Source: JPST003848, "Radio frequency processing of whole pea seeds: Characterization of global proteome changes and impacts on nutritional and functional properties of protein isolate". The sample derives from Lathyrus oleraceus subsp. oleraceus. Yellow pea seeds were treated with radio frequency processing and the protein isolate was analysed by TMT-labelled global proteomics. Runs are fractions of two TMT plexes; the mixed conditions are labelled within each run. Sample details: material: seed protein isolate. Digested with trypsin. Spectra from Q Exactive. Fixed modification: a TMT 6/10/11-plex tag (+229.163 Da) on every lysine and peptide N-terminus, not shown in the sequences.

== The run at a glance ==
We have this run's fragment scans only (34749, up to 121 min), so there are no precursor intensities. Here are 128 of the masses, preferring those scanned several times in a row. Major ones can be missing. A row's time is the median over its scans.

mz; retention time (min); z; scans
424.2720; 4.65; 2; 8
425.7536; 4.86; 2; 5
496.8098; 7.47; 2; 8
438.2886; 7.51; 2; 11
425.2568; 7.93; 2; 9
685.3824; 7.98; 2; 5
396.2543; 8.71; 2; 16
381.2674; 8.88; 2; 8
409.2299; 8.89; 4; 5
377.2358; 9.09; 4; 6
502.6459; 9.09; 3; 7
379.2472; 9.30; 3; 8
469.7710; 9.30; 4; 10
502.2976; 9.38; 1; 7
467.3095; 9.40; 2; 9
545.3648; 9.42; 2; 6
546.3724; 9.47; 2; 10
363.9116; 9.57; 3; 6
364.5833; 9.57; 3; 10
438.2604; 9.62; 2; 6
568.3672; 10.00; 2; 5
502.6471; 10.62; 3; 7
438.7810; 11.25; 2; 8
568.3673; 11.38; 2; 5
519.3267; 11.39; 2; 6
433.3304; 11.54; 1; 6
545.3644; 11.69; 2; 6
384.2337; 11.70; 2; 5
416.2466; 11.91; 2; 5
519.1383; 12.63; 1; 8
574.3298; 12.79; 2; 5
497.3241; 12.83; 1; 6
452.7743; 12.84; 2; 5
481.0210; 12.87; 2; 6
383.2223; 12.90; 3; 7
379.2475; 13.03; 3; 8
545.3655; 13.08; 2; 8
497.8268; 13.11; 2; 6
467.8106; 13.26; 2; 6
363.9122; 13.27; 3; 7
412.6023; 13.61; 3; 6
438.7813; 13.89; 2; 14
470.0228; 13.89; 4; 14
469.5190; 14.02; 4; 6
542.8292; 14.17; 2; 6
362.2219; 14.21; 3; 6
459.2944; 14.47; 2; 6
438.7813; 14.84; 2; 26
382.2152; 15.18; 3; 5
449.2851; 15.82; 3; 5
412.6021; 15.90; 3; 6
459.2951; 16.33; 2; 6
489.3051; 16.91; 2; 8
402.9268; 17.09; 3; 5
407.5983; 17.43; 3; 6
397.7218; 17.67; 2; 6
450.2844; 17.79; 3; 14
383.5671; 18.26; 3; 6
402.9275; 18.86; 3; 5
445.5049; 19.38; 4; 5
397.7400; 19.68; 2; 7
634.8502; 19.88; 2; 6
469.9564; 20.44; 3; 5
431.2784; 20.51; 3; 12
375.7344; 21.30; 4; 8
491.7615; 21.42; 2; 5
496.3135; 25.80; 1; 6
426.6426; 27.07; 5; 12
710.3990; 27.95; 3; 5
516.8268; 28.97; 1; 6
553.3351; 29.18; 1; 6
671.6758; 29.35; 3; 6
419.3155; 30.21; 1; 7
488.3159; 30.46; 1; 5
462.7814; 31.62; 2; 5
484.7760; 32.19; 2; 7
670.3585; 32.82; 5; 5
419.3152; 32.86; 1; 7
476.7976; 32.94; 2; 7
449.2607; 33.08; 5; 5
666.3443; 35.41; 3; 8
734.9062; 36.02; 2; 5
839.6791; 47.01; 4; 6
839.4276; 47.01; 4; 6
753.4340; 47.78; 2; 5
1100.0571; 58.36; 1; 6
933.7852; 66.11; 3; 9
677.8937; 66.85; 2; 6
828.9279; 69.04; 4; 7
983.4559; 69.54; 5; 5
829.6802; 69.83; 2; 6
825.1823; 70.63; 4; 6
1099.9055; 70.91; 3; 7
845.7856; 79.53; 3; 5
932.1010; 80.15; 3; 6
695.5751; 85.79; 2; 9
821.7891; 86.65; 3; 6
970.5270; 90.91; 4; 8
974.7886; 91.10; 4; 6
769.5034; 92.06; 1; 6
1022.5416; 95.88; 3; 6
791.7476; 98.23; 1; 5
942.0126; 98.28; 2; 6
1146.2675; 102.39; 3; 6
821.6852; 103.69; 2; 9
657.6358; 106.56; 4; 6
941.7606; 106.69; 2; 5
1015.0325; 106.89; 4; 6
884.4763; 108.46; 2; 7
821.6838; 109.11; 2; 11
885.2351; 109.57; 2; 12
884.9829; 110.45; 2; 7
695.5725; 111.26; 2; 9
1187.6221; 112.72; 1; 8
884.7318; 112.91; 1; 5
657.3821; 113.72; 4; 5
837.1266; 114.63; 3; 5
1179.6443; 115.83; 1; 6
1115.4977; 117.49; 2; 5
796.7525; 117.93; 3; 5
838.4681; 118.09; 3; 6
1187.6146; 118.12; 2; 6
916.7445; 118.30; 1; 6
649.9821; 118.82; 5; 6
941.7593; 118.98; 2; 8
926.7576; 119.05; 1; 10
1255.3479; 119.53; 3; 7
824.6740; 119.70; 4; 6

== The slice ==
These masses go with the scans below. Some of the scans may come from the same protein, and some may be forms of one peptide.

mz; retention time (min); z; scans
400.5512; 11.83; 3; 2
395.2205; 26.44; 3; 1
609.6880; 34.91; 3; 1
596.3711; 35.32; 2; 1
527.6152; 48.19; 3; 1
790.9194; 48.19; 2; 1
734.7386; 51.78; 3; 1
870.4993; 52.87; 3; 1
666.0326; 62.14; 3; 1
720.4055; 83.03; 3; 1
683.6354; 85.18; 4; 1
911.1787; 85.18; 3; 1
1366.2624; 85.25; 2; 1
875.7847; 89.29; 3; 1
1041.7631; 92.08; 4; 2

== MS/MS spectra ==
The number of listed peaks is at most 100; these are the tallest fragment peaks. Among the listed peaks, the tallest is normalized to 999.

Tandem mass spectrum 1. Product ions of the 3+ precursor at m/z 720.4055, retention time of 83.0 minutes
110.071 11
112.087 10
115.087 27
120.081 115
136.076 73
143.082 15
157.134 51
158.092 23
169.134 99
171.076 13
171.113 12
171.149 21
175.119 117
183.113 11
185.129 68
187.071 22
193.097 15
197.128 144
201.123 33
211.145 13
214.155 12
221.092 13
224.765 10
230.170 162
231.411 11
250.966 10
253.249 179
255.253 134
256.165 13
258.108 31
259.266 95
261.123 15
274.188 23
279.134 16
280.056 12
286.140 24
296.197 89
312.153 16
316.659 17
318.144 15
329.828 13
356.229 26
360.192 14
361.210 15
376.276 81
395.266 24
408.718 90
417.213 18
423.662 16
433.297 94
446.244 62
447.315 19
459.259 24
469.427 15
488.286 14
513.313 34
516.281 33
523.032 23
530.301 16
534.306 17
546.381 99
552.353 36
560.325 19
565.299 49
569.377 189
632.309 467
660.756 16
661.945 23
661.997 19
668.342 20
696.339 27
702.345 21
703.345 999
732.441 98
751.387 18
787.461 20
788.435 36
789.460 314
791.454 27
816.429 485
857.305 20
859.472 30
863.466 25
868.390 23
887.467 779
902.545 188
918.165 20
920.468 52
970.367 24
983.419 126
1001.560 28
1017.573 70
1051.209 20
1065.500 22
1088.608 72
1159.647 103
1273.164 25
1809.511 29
Ranking:
1) SEADALAIAADIGYPVVVR [99%]
Source protein: Carbamoyl phosphate synthase arginine-specific large chain, chloroplastic (KIW84_057661, A0A9D5AP59)
What each peak is:
703.345  b5+
887.467  b7+
816.429  b6+
632.309  b4+
789.460  y7+
569.377  y5+
902.545  y8+
230.170  whole tag
197.128  int PV
175.119  y1+
1159.647  y11+
169.134  int PV-CO
732.441  y6+
296.197  int PVV
136.076  imm. Y
1088.608  y10+
1017.573  y9+
185.129  int AL
446.244  b2+
157.134  int AL-CO
788.435  a6+
552.353  y5-NH3+
258.108  int ADA
859.472  a7+
115.087  int AA-CO
356.229  y3-NH3+
395.266  int PVVV
286.140  int DIG
459.259  int YPVV
274.188  y2+
158.092  y1-NH3+
187.071  int AD
417.213  int GYPV
261.123  int YP
318.144  int GYP
143.082  int AA
193.097  int GY-CO
360.192  int YPV
256.165  int ALA
221.092  int GY
171.113  int IG
112.087  imm. R-NH3

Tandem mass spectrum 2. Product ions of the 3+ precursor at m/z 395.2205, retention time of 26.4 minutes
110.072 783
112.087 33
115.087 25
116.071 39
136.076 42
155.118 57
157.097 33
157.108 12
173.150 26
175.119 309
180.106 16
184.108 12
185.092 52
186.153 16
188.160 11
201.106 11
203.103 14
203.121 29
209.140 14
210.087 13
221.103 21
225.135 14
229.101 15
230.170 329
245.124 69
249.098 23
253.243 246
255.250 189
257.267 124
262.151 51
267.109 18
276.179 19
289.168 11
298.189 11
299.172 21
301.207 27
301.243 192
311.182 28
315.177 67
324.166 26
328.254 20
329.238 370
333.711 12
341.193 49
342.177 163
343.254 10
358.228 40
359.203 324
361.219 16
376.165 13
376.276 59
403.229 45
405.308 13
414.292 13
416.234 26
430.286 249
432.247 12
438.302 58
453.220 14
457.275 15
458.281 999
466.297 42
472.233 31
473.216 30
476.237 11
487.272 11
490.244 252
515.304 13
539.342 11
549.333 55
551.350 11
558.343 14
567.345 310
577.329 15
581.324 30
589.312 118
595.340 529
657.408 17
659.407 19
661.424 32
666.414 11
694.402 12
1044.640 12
Ranking:
1) VEHVMPSR [99%]
Source protein: 60S ribosomal protein L21-2 (KIW84_031083, A0A9D4XPN1)
What each peak is:
458.281  b2+
110.072  imm. H
595.340  b3+
329.238  b1+
230.170  whole tag
359.203  y3+
567.345  a3+
175.119  y1+
490.244  y4+
430.286  a2+
301.243  a1+
342.177  y3-NH3+
589.312  y5+
245.124  y2-NH3+
185.092  int PS
262.151  y2+
341.193  y3-H2O+
157.097  int PS-CO
112.087  imm. R-NH3
472.233  y4-H2O+
473.216  y4-NH3+
249.098  int EH-H2O
267.109  int EH
180.106  y3++
229.101  int MP
577.329  b3-H2O+
157.108  y1-H2O+
694.402  b4+
289.168  b3-H2O++
201.106  int MP-CO
666.414  a4+

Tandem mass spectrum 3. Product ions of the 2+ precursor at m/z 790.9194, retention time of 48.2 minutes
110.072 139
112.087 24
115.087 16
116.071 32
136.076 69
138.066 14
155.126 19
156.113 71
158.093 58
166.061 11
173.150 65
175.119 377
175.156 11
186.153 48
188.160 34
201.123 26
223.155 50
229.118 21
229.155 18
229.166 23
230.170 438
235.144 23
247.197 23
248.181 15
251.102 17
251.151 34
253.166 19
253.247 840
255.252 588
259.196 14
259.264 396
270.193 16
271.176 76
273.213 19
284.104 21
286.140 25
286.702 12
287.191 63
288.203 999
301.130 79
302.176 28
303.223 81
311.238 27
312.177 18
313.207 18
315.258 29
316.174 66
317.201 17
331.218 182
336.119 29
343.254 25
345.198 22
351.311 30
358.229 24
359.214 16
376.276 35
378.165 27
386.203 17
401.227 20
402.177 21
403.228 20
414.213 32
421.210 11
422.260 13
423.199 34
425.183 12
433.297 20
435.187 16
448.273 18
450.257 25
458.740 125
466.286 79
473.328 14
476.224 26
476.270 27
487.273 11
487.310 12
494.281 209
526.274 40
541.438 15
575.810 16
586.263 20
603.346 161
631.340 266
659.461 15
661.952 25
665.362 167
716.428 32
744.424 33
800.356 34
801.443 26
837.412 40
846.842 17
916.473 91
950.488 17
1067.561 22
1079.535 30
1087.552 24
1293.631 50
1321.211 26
Ranking:
1) TYHIGDYVDIR [99%]
Source protein: 60S ribosomal protein L21-2 (KIW84_031083, A0A9D4XPN1)
What each peak is:
288.203  y2+
230.170  whole tag
175.119  y1+
631.340  b3+
494.281  b2+
331.218  b1+
665.362  y5+
603.346  a3+
110.072  imm. H
458.740  b6++
916.473  b6+
303.223  a1+
301.130  int YH
466.286  a2+
271.176  y2-NH3+
136.076  imm. Y
158.093  y1-NH3+
1293.631  b9+
223.155  int HI-CO
837.412  y7+
423.199  int HIGD
251.151  int HI
744.424  b4+
414.213  int YHI
716.428  a4+
1079.535  b7+
336.119  int GDY
476.270  b2-H2O+
378.165  int DYV
801.443  b5+
201.123  int DI-CO
286.140  int IGD
112.087  imm. R-NH3
1087.552  y9+
229.118  int DI
403.228  y3+
401.227  b5++
950.488  y8+
386.203  y3-NH3+
435.187  int GDYV
270.193  y2-H2O+

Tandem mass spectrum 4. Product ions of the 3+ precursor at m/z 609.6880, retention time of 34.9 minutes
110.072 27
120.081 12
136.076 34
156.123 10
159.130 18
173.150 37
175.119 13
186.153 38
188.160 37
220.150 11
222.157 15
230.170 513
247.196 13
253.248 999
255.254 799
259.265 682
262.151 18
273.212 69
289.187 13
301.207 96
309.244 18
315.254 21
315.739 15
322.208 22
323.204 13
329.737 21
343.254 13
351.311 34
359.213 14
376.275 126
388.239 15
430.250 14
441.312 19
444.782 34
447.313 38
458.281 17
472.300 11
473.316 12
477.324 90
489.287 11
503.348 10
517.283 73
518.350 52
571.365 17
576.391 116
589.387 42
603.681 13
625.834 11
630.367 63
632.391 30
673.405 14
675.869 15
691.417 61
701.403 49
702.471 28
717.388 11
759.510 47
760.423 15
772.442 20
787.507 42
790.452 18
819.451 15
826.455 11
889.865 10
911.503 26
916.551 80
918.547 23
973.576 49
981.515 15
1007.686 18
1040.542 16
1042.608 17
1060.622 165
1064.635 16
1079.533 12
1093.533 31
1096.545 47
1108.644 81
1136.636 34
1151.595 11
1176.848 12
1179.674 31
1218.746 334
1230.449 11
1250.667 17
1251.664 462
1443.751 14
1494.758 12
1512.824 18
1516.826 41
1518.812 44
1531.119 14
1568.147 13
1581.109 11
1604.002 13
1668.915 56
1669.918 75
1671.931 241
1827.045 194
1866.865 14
Ranking:
1) AKEEGYDVTK [99%]
Source protein: Lipocalin/cytosolic fatty-acid binding domain-containing protein (KIW84_010542, A0A9D4YKB6)
What each peak is:
230.170  whole tag
1251.664  b7+
1827.045  parent+
376.275  y1+
576.391  y3+
301.207  b1+
477.324  y2+
1108.644  a6+
916.551  b4+
273.212  a1+
691.417  y4+
973.576  b5+
759.510  a3+
787.507  b3+
1136.636  b6+
136.076  imm. Y
911.503  y6+
329.737  b2++
1040.542  y7+
675.869  b8++
673.405  y4-H2O+
603.681  parent-H2O+++
717.388  b9-H2O++

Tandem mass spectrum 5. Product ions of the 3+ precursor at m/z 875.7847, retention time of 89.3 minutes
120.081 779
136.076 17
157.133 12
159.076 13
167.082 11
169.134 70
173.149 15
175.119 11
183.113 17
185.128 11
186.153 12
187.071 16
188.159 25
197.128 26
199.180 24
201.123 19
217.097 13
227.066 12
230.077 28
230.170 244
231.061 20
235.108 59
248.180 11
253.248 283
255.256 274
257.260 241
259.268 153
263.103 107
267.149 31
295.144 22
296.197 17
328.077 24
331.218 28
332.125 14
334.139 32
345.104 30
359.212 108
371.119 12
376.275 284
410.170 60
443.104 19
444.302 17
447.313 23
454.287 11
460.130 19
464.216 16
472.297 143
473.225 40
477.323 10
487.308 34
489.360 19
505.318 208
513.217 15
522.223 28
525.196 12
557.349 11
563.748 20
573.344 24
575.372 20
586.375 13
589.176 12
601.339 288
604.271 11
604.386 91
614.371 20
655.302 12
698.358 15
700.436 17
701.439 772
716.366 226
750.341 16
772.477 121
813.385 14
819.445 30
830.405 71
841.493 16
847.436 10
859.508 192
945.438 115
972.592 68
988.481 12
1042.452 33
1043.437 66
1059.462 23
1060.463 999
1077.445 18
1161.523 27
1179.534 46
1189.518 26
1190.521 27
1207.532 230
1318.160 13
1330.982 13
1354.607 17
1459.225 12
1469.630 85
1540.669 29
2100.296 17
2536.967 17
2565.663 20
Ranking:
1) ELEDNDDFFDALISAPVEK [99%]
Source protein: Chalcone-flavonone isomerase family protein (KIW84_052157, A0A9D5AEJ6)
What each peak is:
1060.463  b7+
120.081  imm. F
701.439  y4+
601.339  b3+
376.275  y1+
230.170  whole tag
1207.532  b8+
716.366  b4+
505.318  y2+
859.508  y6+
472.297  b2+
772.477  y5+
945.438  b6+
359.212  b1+
263.103  int DF
604.386  y3+
1469.630  b10+
830.405  b5+
169.134  int PV-CO
972.592  y7+
1043.437  b7-NH3+
410.170  int DFF
235.108  int DF-CO
1179.534  a8+
487.308  y2-H2O+
1042.452  b7-H2O+
334.139  int FDA
267.149  int FF-CO
345.104  int DND
1540.669  b11+
230.077  int DN
331.218  a1+
1190.521  b8-H2O+ iso1
197.128  int PV
1189.518  b8-H2O+
573.344  a3+
295.144  int FF
231.061  int DD
460.130  int DNDD
201.123  int IS
1354.607  b9+
183.113  int IS-H2O
444.302  a2+
187.071  int DA
841.493  y6-H2O+
698.358  b4-H2O+
813.385  b5-NH3+
586.375  y3-H2O+
159.076  int SA
157.133  int AL-CO
525.196  int DDFF
185.128  int AL
454.287  b2-H2O+

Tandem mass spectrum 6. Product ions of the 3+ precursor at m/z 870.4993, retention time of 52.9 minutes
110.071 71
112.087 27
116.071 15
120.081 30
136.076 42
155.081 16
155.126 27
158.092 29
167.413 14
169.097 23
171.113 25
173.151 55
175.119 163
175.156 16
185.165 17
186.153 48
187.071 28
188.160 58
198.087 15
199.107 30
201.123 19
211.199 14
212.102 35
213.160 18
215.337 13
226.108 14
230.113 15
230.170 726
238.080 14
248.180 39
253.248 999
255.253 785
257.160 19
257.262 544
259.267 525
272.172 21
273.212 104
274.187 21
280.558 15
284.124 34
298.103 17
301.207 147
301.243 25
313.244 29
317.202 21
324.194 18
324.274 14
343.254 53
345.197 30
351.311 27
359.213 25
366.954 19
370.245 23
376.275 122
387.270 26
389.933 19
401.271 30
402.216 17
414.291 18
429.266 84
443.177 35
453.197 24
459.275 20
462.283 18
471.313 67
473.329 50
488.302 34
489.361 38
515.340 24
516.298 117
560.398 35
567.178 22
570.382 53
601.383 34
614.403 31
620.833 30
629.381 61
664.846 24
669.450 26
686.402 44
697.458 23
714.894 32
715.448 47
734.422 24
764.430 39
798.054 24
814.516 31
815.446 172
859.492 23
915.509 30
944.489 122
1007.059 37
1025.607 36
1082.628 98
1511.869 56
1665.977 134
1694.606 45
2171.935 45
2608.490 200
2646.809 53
Ranking:
1) AQSLGEEPEKGPNVTQVLVR [90%]
Source protein: Plant UBX domain-containing protein 10 (KIW84_061458, A0A9D4W2J0)
What each peak is:
230.170  whole tag
815.446  b6+
175.119  y1+
301.207  b1+
1665.977  y13+
944.489  b7+
516.298  b3+
273.212  a1+
1082.628  y10+
429.266  b2+
629.381  b4+
715.448  y6+
686.402  b5+
764.430  b10++
1025.607  y9+
601.383  a4+
488.302  a3+
614.403  y5+
814.516  y7+
401.271  a2+
158.092  y1-NH3+
112.087  imm. R-NH3
387.270  y3+
370.245  y3-NH3+
274.187  y2+
257.160  y2-NH3+

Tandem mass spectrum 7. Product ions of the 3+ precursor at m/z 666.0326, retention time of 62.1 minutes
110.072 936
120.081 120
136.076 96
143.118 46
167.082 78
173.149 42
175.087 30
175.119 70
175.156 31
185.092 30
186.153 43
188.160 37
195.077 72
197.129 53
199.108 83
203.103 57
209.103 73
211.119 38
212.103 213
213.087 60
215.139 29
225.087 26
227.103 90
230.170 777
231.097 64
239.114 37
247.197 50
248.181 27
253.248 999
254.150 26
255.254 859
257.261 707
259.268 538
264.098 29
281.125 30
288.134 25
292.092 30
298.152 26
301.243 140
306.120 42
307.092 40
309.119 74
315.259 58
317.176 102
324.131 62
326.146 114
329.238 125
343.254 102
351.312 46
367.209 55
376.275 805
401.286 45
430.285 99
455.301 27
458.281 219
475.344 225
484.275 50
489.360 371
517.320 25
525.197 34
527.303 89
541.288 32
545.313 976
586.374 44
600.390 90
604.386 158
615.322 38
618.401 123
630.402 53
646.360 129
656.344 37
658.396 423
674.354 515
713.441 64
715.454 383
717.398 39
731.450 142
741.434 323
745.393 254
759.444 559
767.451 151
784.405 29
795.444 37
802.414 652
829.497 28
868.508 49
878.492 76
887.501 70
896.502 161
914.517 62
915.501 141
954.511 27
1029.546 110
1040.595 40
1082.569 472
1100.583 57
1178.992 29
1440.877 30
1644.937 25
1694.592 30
Ranking:
1) LSDLTHADFYEVK [99%]
Source protein: Carbamoyl phosphate synthase arginine-specific large chain, chloroplastic (KIW84_057661, A0A9D5AP59)
What each peak is:
545.313  b3+
110.072  imm. H
376.275  y1+
230.170  whole tag
759.444  b5+
1082.569  b8+
658.396  b4+
741.434  b5-H2O+
475.344  y2+
896.502  b6+
604.386  y3+
767.451  y4+
731.450  a5+
120.081  imm. F
1029.546  y6+
343.254  b1+
430.285  b2+
136.076  imm. Y
527.303  b3-H2O+
878.492  b6-H2O+
324.131  int HAD
914.517  y5+
315.259  a1+
1100.583  y7+
630.402  a4+
484.275  b7++
868.508  a6+
586.374  y3-H2O+
615.322  b9++
517.320  a3+

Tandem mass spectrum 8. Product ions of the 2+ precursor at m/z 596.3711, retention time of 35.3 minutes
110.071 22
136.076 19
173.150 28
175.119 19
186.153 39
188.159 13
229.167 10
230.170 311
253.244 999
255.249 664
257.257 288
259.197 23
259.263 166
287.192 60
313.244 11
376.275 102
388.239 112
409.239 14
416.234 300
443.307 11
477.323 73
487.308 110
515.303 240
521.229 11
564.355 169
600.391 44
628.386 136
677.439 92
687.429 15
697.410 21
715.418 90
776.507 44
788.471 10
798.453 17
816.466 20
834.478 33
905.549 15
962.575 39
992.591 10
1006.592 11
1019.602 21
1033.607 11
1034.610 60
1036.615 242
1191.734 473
Ranking:
1) GEVISTK [99%]
Source protein: 60S ribosomal protein L21-2 (KIW84_031083, A0A9D4XPN1)
What each peak is:
1191.734  parent+
230.170  whole tag
416.234  b2+
515.303  b3+
564.355  y3+
628.386  b4+
388.239  a2+
487.308  a3+
376.275  y1+
677.439  y4+
715.418  b5+
477.323  y2+
287.192  b1+
776.507  y5+
600.391  a4+
259.197  a1+
697.410  b5-H2O+
816.466  b6+
798.453  b6-H2O+
905.549  y6+
788.471  a6+

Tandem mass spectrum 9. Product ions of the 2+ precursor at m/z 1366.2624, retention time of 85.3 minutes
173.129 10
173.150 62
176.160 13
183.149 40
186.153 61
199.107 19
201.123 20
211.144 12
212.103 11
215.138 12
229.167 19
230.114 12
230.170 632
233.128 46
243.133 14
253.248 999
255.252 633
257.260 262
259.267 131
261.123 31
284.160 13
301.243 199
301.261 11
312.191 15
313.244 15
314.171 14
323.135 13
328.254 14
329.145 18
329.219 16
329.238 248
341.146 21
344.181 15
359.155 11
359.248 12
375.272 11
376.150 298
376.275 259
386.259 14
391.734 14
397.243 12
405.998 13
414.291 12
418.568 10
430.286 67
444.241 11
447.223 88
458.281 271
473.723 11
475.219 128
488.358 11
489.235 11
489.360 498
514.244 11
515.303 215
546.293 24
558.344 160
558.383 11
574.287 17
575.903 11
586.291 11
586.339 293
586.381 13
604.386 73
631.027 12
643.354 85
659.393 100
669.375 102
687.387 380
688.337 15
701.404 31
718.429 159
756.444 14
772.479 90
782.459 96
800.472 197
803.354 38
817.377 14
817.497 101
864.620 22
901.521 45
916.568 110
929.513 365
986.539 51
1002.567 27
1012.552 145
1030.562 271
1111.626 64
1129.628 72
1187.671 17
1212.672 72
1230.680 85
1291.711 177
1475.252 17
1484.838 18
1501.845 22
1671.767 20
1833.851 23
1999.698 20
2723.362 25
Ranking:
1) VEGATLETVTPIPYDVVNDLK [99%]
Source protein: 60S ribosomal protein L21-2 (KIW84_031083, A0A9D4XPN1)
What each peak is:
230.170  whole tag
489.360  y2+
687.387  b5+
929.513  b7+
376.150  int PYD
586.339  b4+
1030.562  b8+
458.281  b2+
376.275  y1+
329.238  b1+
515.303  b3+
301.243  a1+
800.472  b6+
1291.711  y9+
558.344  a4+
718.429  y4+
1012.552  b8-H2O+
475.219  int PYDV
916.568  y6+
669.375  b5-H2O+
817.497  y5+
659.393  a5+
782.459  b6-H2O+
772.479  a6+
1230.680  b10+
604.386  y3+
1129.628  b9+
1212.672  b10-H2O+
430.286  a2+
1111.626  b9-H2O+
233.128  int PY-CO
901.521  a7+
183.149  int PI-CO
261.123  int PY
701.404  y4-NH3+
1002.567  a8+
1501.845  y11+
201.123  int TV
199.107  int TP
329.145  int VND
574.287  int PYDVV
344.181  int TLE
312.191  int TPI
243.133  int LE
314.171  int DVV
586.381  y3-H2O+
211.144  int PI
215.138  int TL
230.114  int GAT
359.248  y1-NH3+
212.103  int GAT-H2O
489.235  int IPYD
586.291  int PIPYD
359.155  int EGAT
173.129  int TV-CO

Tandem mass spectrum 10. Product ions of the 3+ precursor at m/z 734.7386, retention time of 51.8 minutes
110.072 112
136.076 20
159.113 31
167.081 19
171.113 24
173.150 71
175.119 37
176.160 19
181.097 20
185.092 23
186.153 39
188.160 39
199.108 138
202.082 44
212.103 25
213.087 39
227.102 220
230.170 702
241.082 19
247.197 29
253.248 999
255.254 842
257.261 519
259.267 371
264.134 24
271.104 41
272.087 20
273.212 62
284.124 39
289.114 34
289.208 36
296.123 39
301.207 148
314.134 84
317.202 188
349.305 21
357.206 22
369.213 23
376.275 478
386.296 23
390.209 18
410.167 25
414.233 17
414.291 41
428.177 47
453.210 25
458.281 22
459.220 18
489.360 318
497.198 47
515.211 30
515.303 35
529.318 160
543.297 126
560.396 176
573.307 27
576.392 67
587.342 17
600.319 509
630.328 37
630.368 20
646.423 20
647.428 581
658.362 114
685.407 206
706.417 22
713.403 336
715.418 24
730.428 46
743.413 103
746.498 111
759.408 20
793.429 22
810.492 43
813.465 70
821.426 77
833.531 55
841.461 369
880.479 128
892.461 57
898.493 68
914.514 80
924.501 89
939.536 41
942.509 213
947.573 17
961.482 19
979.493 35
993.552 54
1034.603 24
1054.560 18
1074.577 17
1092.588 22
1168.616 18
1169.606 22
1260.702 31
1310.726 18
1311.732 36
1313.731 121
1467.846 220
Ranking:
1) SPEGLQTPESNSVSALK [99%]
Source protein: DUF3700 domain-containing protein (KIW84_065526, A0A9D5AAI0)
What each peak is:
230.170  whole tag
647.428  y4+
600.319  b4+
376.275  y1+
841.461  b6+
713.403  b5+
489.360  y2+
942.509  b7+
685.407  a5+
317.202  b1+
560.396  y3+
543.297  b3+
746.498  y5+
924.501  b7-H2O+
314.134  int PES
914.514  a7+
813.465  a6+
833.531  y6+
428.177  int PESN
271.104  int SNS-H2O
284.124  int PEG
296.123  int PES-H2O
289.208  a1+
515.303  a3+
289.114  int SNS
1260.702  y10+
515.211  int PESNS
1034.603  y8+
793.429  y13-NH3++
947.573  y7+
Further peaks fit a co-eluting peptide: AIDEYASLK (2+), giving b2+ 414.291, b3+ 529.318, y3+ 576.392, b4+ 658.362, y5+ 810.492, b5+ 821.426, b6+ 892.461, y6+ 939.536, b7+ 979.493, y7+ 1054.560

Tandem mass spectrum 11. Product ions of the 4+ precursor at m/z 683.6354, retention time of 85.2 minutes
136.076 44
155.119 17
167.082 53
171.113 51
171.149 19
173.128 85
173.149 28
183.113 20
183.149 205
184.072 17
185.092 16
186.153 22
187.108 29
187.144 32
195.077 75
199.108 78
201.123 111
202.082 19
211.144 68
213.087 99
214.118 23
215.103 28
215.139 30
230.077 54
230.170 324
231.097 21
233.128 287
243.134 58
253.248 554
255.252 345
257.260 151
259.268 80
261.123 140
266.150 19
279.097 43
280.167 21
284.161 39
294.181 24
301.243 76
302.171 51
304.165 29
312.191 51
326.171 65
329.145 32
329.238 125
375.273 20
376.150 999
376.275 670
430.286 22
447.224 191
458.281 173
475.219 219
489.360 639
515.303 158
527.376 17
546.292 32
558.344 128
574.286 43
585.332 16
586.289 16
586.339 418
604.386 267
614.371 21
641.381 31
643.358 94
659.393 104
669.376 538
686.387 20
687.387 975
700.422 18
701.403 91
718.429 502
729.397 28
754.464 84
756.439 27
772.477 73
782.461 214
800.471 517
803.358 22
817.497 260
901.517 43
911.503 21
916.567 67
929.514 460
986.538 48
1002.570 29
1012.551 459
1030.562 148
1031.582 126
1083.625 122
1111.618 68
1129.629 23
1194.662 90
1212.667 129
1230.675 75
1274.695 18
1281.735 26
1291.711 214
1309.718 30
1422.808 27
The same neutral mass as scan 9, in a different charge state and at about the same time. Recurring here: that scan's b10+, y1+, y2+, y3+, y4+, y5+, y6+ and y9+.
Ranking:
1) VEGATLETVTPIPYDVVNDLK [99%]
Source protein: 60S ribosomal protein L21-2 (KIW84_031083, A0A9D4XPN1)
What each peak is:
376.150  int PYD
687.387  b5+
376.275  y1+
489.360  y2+
669.376  b5-H2O+
800.471  b6+
718.429  y4+
929.514  b7+
1012.551  b8-H2O+
586.339  b4+
230.170  whole tag
233.128  int PY-CO
604.386  y3+
817.497  y5+
475.219  int PYDV
1291.711  y9+
782.461  b6-H2O+
183.149  int PI-CO
458.281  b2+
515.303  b3+
1030.562  b8+
261.123  int PY
1212.667  b10-H2O+
558.344  a4+
329.238  b1+
201.123  int TV
659.393  a5+
213.087  int ET-H2O
701.403  y4-NH3+
1194.662  y8+
173.128  int TV-CO
199.108  int TP
301.243  a1+
1230.675  b10+
772.477  a6+
211.144  int PI
1111.618  b9-H2O+
916.567  y6+
243.134  int LE
230.077  int ND
312.191  int TPI
171.113  int TP-CO
302.171  int TVT
136.076  imm. Y
901.517  a7+
279.097  int YD
574.286  int PYDVV
284.161  int TVT-H2O
187.144  int TL-CO
329.145  int VND
215.139  int TL
1309.718  b11-H2O+
1002.570  a8+
187.108  int DV-CO
215.103  int DV
1422.808  b12-H2O+
294.181  y3-NH3++
214.118  int VN
1129.629  b9+
430.286  a2+
911.503  b7-H2O+
231.097  int ET
183.113  int TV-H2O
202.082  int ND-CO
700.422  y4-H2O+
586.289  int PIPYD

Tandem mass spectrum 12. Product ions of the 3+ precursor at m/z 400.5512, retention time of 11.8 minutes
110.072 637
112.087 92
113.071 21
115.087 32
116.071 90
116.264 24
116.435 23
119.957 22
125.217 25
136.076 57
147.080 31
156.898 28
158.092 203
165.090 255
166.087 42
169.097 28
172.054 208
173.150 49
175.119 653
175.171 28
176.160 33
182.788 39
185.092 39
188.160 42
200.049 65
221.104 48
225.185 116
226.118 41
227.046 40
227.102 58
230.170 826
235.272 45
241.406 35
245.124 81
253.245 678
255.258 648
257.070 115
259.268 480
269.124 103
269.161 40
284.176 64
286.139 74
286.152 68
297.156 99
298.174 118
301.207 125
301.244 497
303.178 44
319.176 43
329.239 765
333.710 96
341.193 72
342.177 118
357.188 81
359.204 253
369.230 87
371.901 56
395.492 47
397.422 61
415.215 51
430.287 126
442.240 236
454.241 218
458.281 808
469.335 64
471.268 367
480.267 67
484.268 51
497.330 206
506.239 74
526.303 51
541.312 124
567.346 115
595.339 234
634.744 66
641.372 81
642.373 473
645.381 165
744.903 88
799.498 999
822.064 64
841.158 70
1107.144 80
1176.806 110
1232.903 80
Against scan 2, this peptide measures about 15.99 Da heavier. The peaks in common include scan 2's b1+, b2+, b3+, y1+ and y3+. Shifted by that mass: scan 2's y4+ to 506.239.
Ranking:
1) VEHVM[Oxidation]PSR [98%]
Source protein: 60S ribosomal protein L21-2 (KIW84_031083, A0A9D4XPN1)
What each peak is:
230.170  whole tag
458.281  b2+
329.239  b1+
175.119  y1+
110.072  imm. H
301.244  a1+
359.204  y3+
442.240  y4-CH4SO+
595.339  b3+
158.092  y1-NH3+
430.287  a2+
541.312  y5-CH4SO+
342.177  y3-NH3+
298.174  b3++
567.346  a3+
112.087  imm. R-NH3
245.124  y2-NH3+
506.239  y4+
341.193  y3-H2O+

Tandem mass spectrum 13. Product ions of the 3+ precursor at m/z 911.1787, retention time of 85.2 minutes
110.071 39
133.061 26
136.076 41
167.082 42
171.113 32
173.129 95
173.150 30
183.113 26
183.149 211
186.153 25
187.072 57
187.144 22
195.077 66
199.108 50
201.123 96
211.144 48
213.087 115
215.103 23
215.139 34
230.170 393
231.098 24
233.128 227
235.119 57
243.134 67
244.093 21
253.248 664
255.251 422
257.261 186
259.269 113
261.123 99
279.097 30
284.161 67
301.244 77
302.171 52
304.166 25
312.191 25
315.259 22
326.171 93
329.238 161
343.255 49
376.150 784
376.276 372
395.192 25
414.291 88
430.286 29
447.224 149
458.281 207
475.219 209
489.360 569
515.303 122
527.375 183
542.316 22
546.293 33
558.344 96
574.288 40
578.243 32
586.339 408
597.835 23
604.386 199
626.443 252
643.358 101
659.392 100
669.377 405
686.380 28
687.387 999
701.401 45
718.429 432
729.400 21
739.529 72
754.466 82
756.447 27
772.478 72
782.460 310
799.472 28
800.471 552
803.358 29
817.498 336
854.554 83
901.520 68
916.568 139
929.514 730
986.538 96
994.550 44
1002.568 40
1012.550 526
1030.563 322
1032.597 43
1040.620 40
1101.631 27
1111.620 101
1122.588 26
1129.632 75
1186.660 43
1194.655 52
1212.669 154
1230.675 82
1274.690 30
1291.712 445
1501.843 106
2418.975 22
The same neutral mass as scan 11, at another charge and at about the same time. Shared peaks include that scan's y1+, y2+, y3+, y4+, y5+, y6+, y8+ and y9+.
Ranking:
1) VEGATLETVTPIPYDVVNDLK [99%]
Source protein: 60S ribosomal protein L21-2 (KIW84_031083, A0A9D4XPN1)
What each peak is:
687.387  b5+
376.150  int PYD
929.514  b7+
489.360  y2+
800.471  b6+
1012.550  b8-H2O+
1291.712  y9+
718.429  y4+
586.339  b4+
669.377  b5-H2O+
230.170  whole tag
376.276  y1+
817.498  y5+
1030.563  b8+
782.460  b6-H2O+
233.128  int PY-CO
183.149  int PI-CO
475.219  int PYDV
458.281  b2+
604.386  y3+
329.238  b1+
1212.669  b10-H2O+
916.568  y6+
515.303  b3+
213.087  int ET-H2O
1501.843  y11+
1111.620  b9-H2O+
659.392  a5+
261.123  int PY
558.344  a4+
201.123  int TV
173.129  int TV-CO
1230.675  b10+
301.244  a1+
1129.632  b9+
772.478  a6+
901.520  a7+
243.134  int LE
284.161  int TVT-H2O
187.072  int EG
1194.655  y8+
302.171  int TVT
199.108  int TP
211.144  int PI
701.401  y4-NH3+
136.076  imm. Y
1002.568  a8+
574.288  int PYDVV
215.139  int TL
171.113  int TP-CO
1274.690  y9-NH3+
279.097  int YD
430.286  a2+
1101.631  a9+
183.113  int TV-H2O
312.191  int TPI
231.098  int ET
597.835  y8++
215.103  int DV
187.144  int TL-CO

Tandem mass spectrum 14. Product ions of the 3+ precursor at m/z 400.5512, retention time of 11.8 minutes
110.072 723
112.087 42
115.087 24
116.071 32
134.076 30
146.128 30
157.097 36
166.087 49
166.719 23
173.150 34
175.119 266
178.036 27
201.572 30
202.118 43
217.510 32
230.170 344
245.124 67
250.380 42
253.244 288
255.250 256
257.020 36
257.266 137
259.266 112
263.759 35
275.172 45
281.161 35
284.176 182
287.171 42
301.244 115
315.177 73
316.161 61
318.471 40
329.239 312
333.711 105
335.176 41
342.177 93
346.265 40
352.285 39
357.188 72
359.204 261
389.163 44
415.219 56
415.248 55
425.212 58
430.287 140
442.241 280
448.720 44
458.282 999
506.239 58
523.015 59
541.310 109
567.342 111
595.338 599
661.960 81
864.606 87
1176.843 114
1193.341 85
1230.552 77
The same precursor as scan 12 and at about the same time. The peaks in common include that scan's b1+, b2+, b3+, y1+, y3+ and y4+.
Ranking:
1) VEHVM[Oxidation]PSR [99%]
Source protein: 60S ribosomal protein L21-2 (KIW84_031083, A0A9D4XPN1)
What each peak is:
458.282  b2+
110.072  imm. H
595.338  b3+
230.170  whole tag
329.239  b1+
442.241  y4-CH4SO+
175.119  y1+
359.204  y3+
430.287  a2+
301.244  a1+
567.342  a3+
541.310  y5-CH4SO+
342.177  y3-NH3+
245.124  y2-NH3+
506.239  y4+
112.087  imm. R-NH3

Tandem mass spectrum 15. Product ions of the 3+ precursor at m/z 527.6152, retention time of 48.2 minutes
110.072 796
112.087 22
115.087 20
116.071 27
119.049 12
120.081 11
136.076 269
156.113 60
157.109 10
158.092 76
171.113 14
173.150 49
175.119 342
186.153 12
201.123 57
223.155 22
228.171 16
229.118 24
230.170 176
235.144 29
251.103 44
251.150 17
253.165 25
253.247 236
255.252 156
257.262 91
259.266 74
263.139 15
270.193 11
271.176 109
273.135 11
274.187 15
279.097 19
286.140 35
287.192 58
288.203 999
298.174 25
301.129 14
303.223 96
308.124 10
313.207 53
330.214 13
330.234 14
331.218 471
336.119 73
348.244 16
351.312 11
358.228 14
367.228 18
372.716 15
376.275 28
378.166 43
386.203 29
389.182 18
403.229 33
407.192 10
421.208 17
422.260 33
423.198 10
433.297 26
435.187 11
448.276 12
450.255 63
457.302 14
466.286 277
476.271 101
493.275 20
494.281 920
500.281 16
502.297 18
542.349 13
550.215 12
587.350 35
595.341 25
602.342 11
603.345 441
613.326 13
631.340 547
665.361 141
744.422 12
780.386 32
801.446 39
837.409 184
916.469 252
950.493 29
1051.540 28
Same neutral mass as scan 3, at another charge and at about the same time. Shared peaks include scan 3's b5+, b6+, y1+, y2+, y3+, y5+, y7+ and y8+.
Ranking:
1) TYHIGDYVDIR [99%]
Source protein: 60S ribosomal protein L21-2 (KIW84_031083, A0A9D4XPN1)
What each peak is:
288.203  y2+
494.281  b2+
110.072  imm. H
631.340  b3+
331.218  b1+
603.345  a3+
175.119  y1+
466.286  a2+
136.076  imm. Y
916.469  b6+
837.409  y7+
230.170  whole tag
665.361  y5+
271.176  y2-NH3+
476.271  b2-H2O+
303.223  a1+
158.092  y1-NH3+
336.119  int GDY
201.123  int DI-CO
251.103  int DY-CO
378.166  int DYV
801.446  b5+
286.140  int IGD
403.229  y3+
780.386  y6+
235.144  int YV-CO
386.203  y3-NH3+
950.493  y8+
229.118  int DI
223.155  int HI-CO
112.087  imm. R-NH3
279.097  int DY
502.297  y4+
251.150  int HI
372.716  b4++
263.139  int YV
171.113  int IG
301.129  int YH
613.326  b3-H2O+
744.422  b4+
270.193  y2-H2O+
435.187  int GDYV
273.135  int YH-CO
423.198  int HIGD
157.109  y1-H2O+

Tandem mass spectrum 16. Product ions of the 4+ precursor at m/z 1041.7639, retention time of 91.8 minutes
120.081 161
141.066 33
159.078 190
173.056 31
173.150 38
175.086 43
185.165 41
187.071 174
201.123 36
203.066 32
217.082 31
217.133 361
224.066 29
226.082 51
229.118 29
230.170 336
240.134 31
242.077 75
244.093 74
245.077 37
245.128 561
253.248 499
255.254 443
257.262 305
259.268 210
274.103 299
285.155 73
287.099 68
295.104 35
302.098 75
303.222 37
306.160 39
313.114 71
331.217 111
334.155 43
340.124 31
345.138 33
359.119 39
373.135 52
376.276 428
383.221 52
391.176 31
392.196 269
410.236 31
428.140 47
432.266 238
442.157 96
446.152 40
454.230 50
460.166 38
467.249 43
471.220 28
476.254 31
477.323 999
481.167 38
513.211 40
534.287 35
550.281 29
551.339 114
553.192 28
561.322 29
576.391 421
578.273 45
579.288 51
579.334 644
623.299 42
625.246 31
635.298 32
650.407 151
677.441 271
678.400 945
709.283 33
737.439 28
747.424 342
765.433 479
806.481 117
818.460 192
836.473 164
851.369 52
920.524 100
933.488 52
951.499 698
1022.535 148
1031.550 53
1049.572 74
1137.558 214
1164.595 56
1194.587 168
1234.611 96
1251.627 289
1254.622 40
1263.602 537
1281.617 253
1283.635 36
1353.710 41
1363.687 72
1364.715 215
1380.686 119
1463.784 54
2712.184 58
Ranking:
1) TTFVSADADGSVPFFWGTDADGNLVLSDENETVTK [99%]
Source protein: DUF3700 domain-containing protein (KIW84_065526, A0A9D5AAI0)
What each peak is:
477.323  y2+
678.400  b4+
951.499  b7+
579.334  b3+
245.128  int PF
1263.602  b11-H2O+
765.433  b5+
376.276  y1+
576.391  y3+
217.133  int PF-CO
747.424  b5-H2O+
230.170  whole tag
274.103  int SAD
1251.627  y9+
677.441  y4+
392.196  int PFF
1281.617  b11+
432.266  b2+
1364.715  y10+
1137.558  b9+
818.460  b6-H2O+
159.078  int SA
187.071  int AD
1194.587  b10+
836.473  b6+
120.081  imm. F
650.407  a4+
1022.535  b8+
1380.686  b12+
806.481  y5+
551.339  a3+
331.217  b1+
920.524  y6+
1234.611  y9-NH3+
302.098  int DAD
1049.572  y7+
244.093  int EN
285.155  int GNL
287.099  int DGN
1164.595  y8+
1463.784  y11+
1031.550  y7-H2O+
933.488  b7-H2O+
373.135  int ENE
226.082  int EN-H2O
578.273  int PFFW
334.155  int FW
446.152  int SDEN
306.160  int FW-CO
359.119  int DEN
303.222  a1+
245.077  int DE
201.123  int LS
141.066  int SA-H2O
345.138  int NET
203.066  int SD
635.298  int PFFWG
173.056  int DG
217.082  int TD
391.176  int FWG
561.322  b3-H2O+
737.439  a5+

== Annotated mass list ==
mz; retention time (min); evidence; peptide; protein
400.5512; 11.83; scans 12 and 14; VEHVM[Oxidation]PSR; 60S ribosomal protein L21-2 (A0A9D4XPN1)
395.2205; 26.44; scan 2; VEHVMPSR; 60S ribosomal protein L21-2 (A0A9D4XPN1)
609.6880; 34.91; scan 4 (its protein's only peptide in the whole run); AKEEGYDVTK; Lipocalin/cytosolic fatty-acid binding domain-containing protein (A0A9D4YKB6) (rests on one peptide)
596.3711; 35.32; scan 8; GEVISTK; 60S ribosomal protein L21-2 (A0A9D4XPN1)
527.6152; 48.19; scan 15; TYHIGDYVDIR; 60S ribosomal protein L21-2 (A0A9D4XPN1)
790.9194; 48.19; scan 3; TYHIGDYVDIR; 60S ribosomal protein L21-2 (A0A9D4XPN1)
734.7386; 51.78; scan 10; SPEGLQTPESNSVSALK; DUF3700 domain-containing protein (A0A9D5AAI0)
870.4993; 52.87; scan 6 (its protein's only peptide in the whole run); AQSLGEEPEKGPNVTQVLVR; Plant UBX domain-containing protein 10 (A0A9D4W2J0) (rests on one peptide)
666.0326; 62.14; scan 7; LSDLTHADFYEVK; Carbamoyl phosphate synthase arginine-specific large chain, chloroplastic (A0A9D5AP59)
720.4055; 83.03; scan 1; SEADALAIAADIGYPVVVR; Carbamoyl phosphate synthase arginine-specific large chain, chloroplastic (A0A9D5AP59)
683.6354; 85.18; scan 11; VEGATLETVTPIPYDVVNDLK; 60S ribosomal protein L21-2 (A0A9D4XPN1)
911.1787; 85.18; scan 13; VEGATLETVTPIPYDVVNDLK; 60S ribosomal protein L21-2 (A0A9D4XPN1)
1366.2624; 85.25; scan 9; VEGATLETVTPIPYDVVNDLK; 60S ribosomal protein L21-2 (A0A9D4XPN1)
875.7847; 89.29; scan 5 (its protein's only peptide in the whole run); ELEDNDDFFDALISAPVEK; Chalcone-flavonone isomerase family protein (A0A9D5AEJ6) (rests on one peptide)
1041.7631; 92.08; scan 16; TTFVSADADGSVPFFWGTDADGNLVLSDENETVTK; DUF3700 domain-containing protein (A0A9D5AAI0)

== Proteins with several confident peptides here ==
- Scans 1 and 7: 2 peptides of Carbamoyl phosphate synthase arginine-specific large chain, chloroplastic (KIW84_057661, A0A9D5AP59). These scans cover residues 558-570 and 786-804 of its 1169 residues.
- Scans 2, 3, 8, 9, 11, 12, 13, 14 and 15: 4 peptides of 60S ribosomal protein L21-2 (KIW84_031083, A0A9D4XPN1). These scans cover residues 44-54, 104-111, 134-140 and 152-172 of its 175 residues.
- Scans 10 and 16: 2 peptides of DUF3700 domain-containing protein (KIW84_065526, A0A9D5AAI0). These scans cover residues 12-28 and 142-176 of its 250 residues.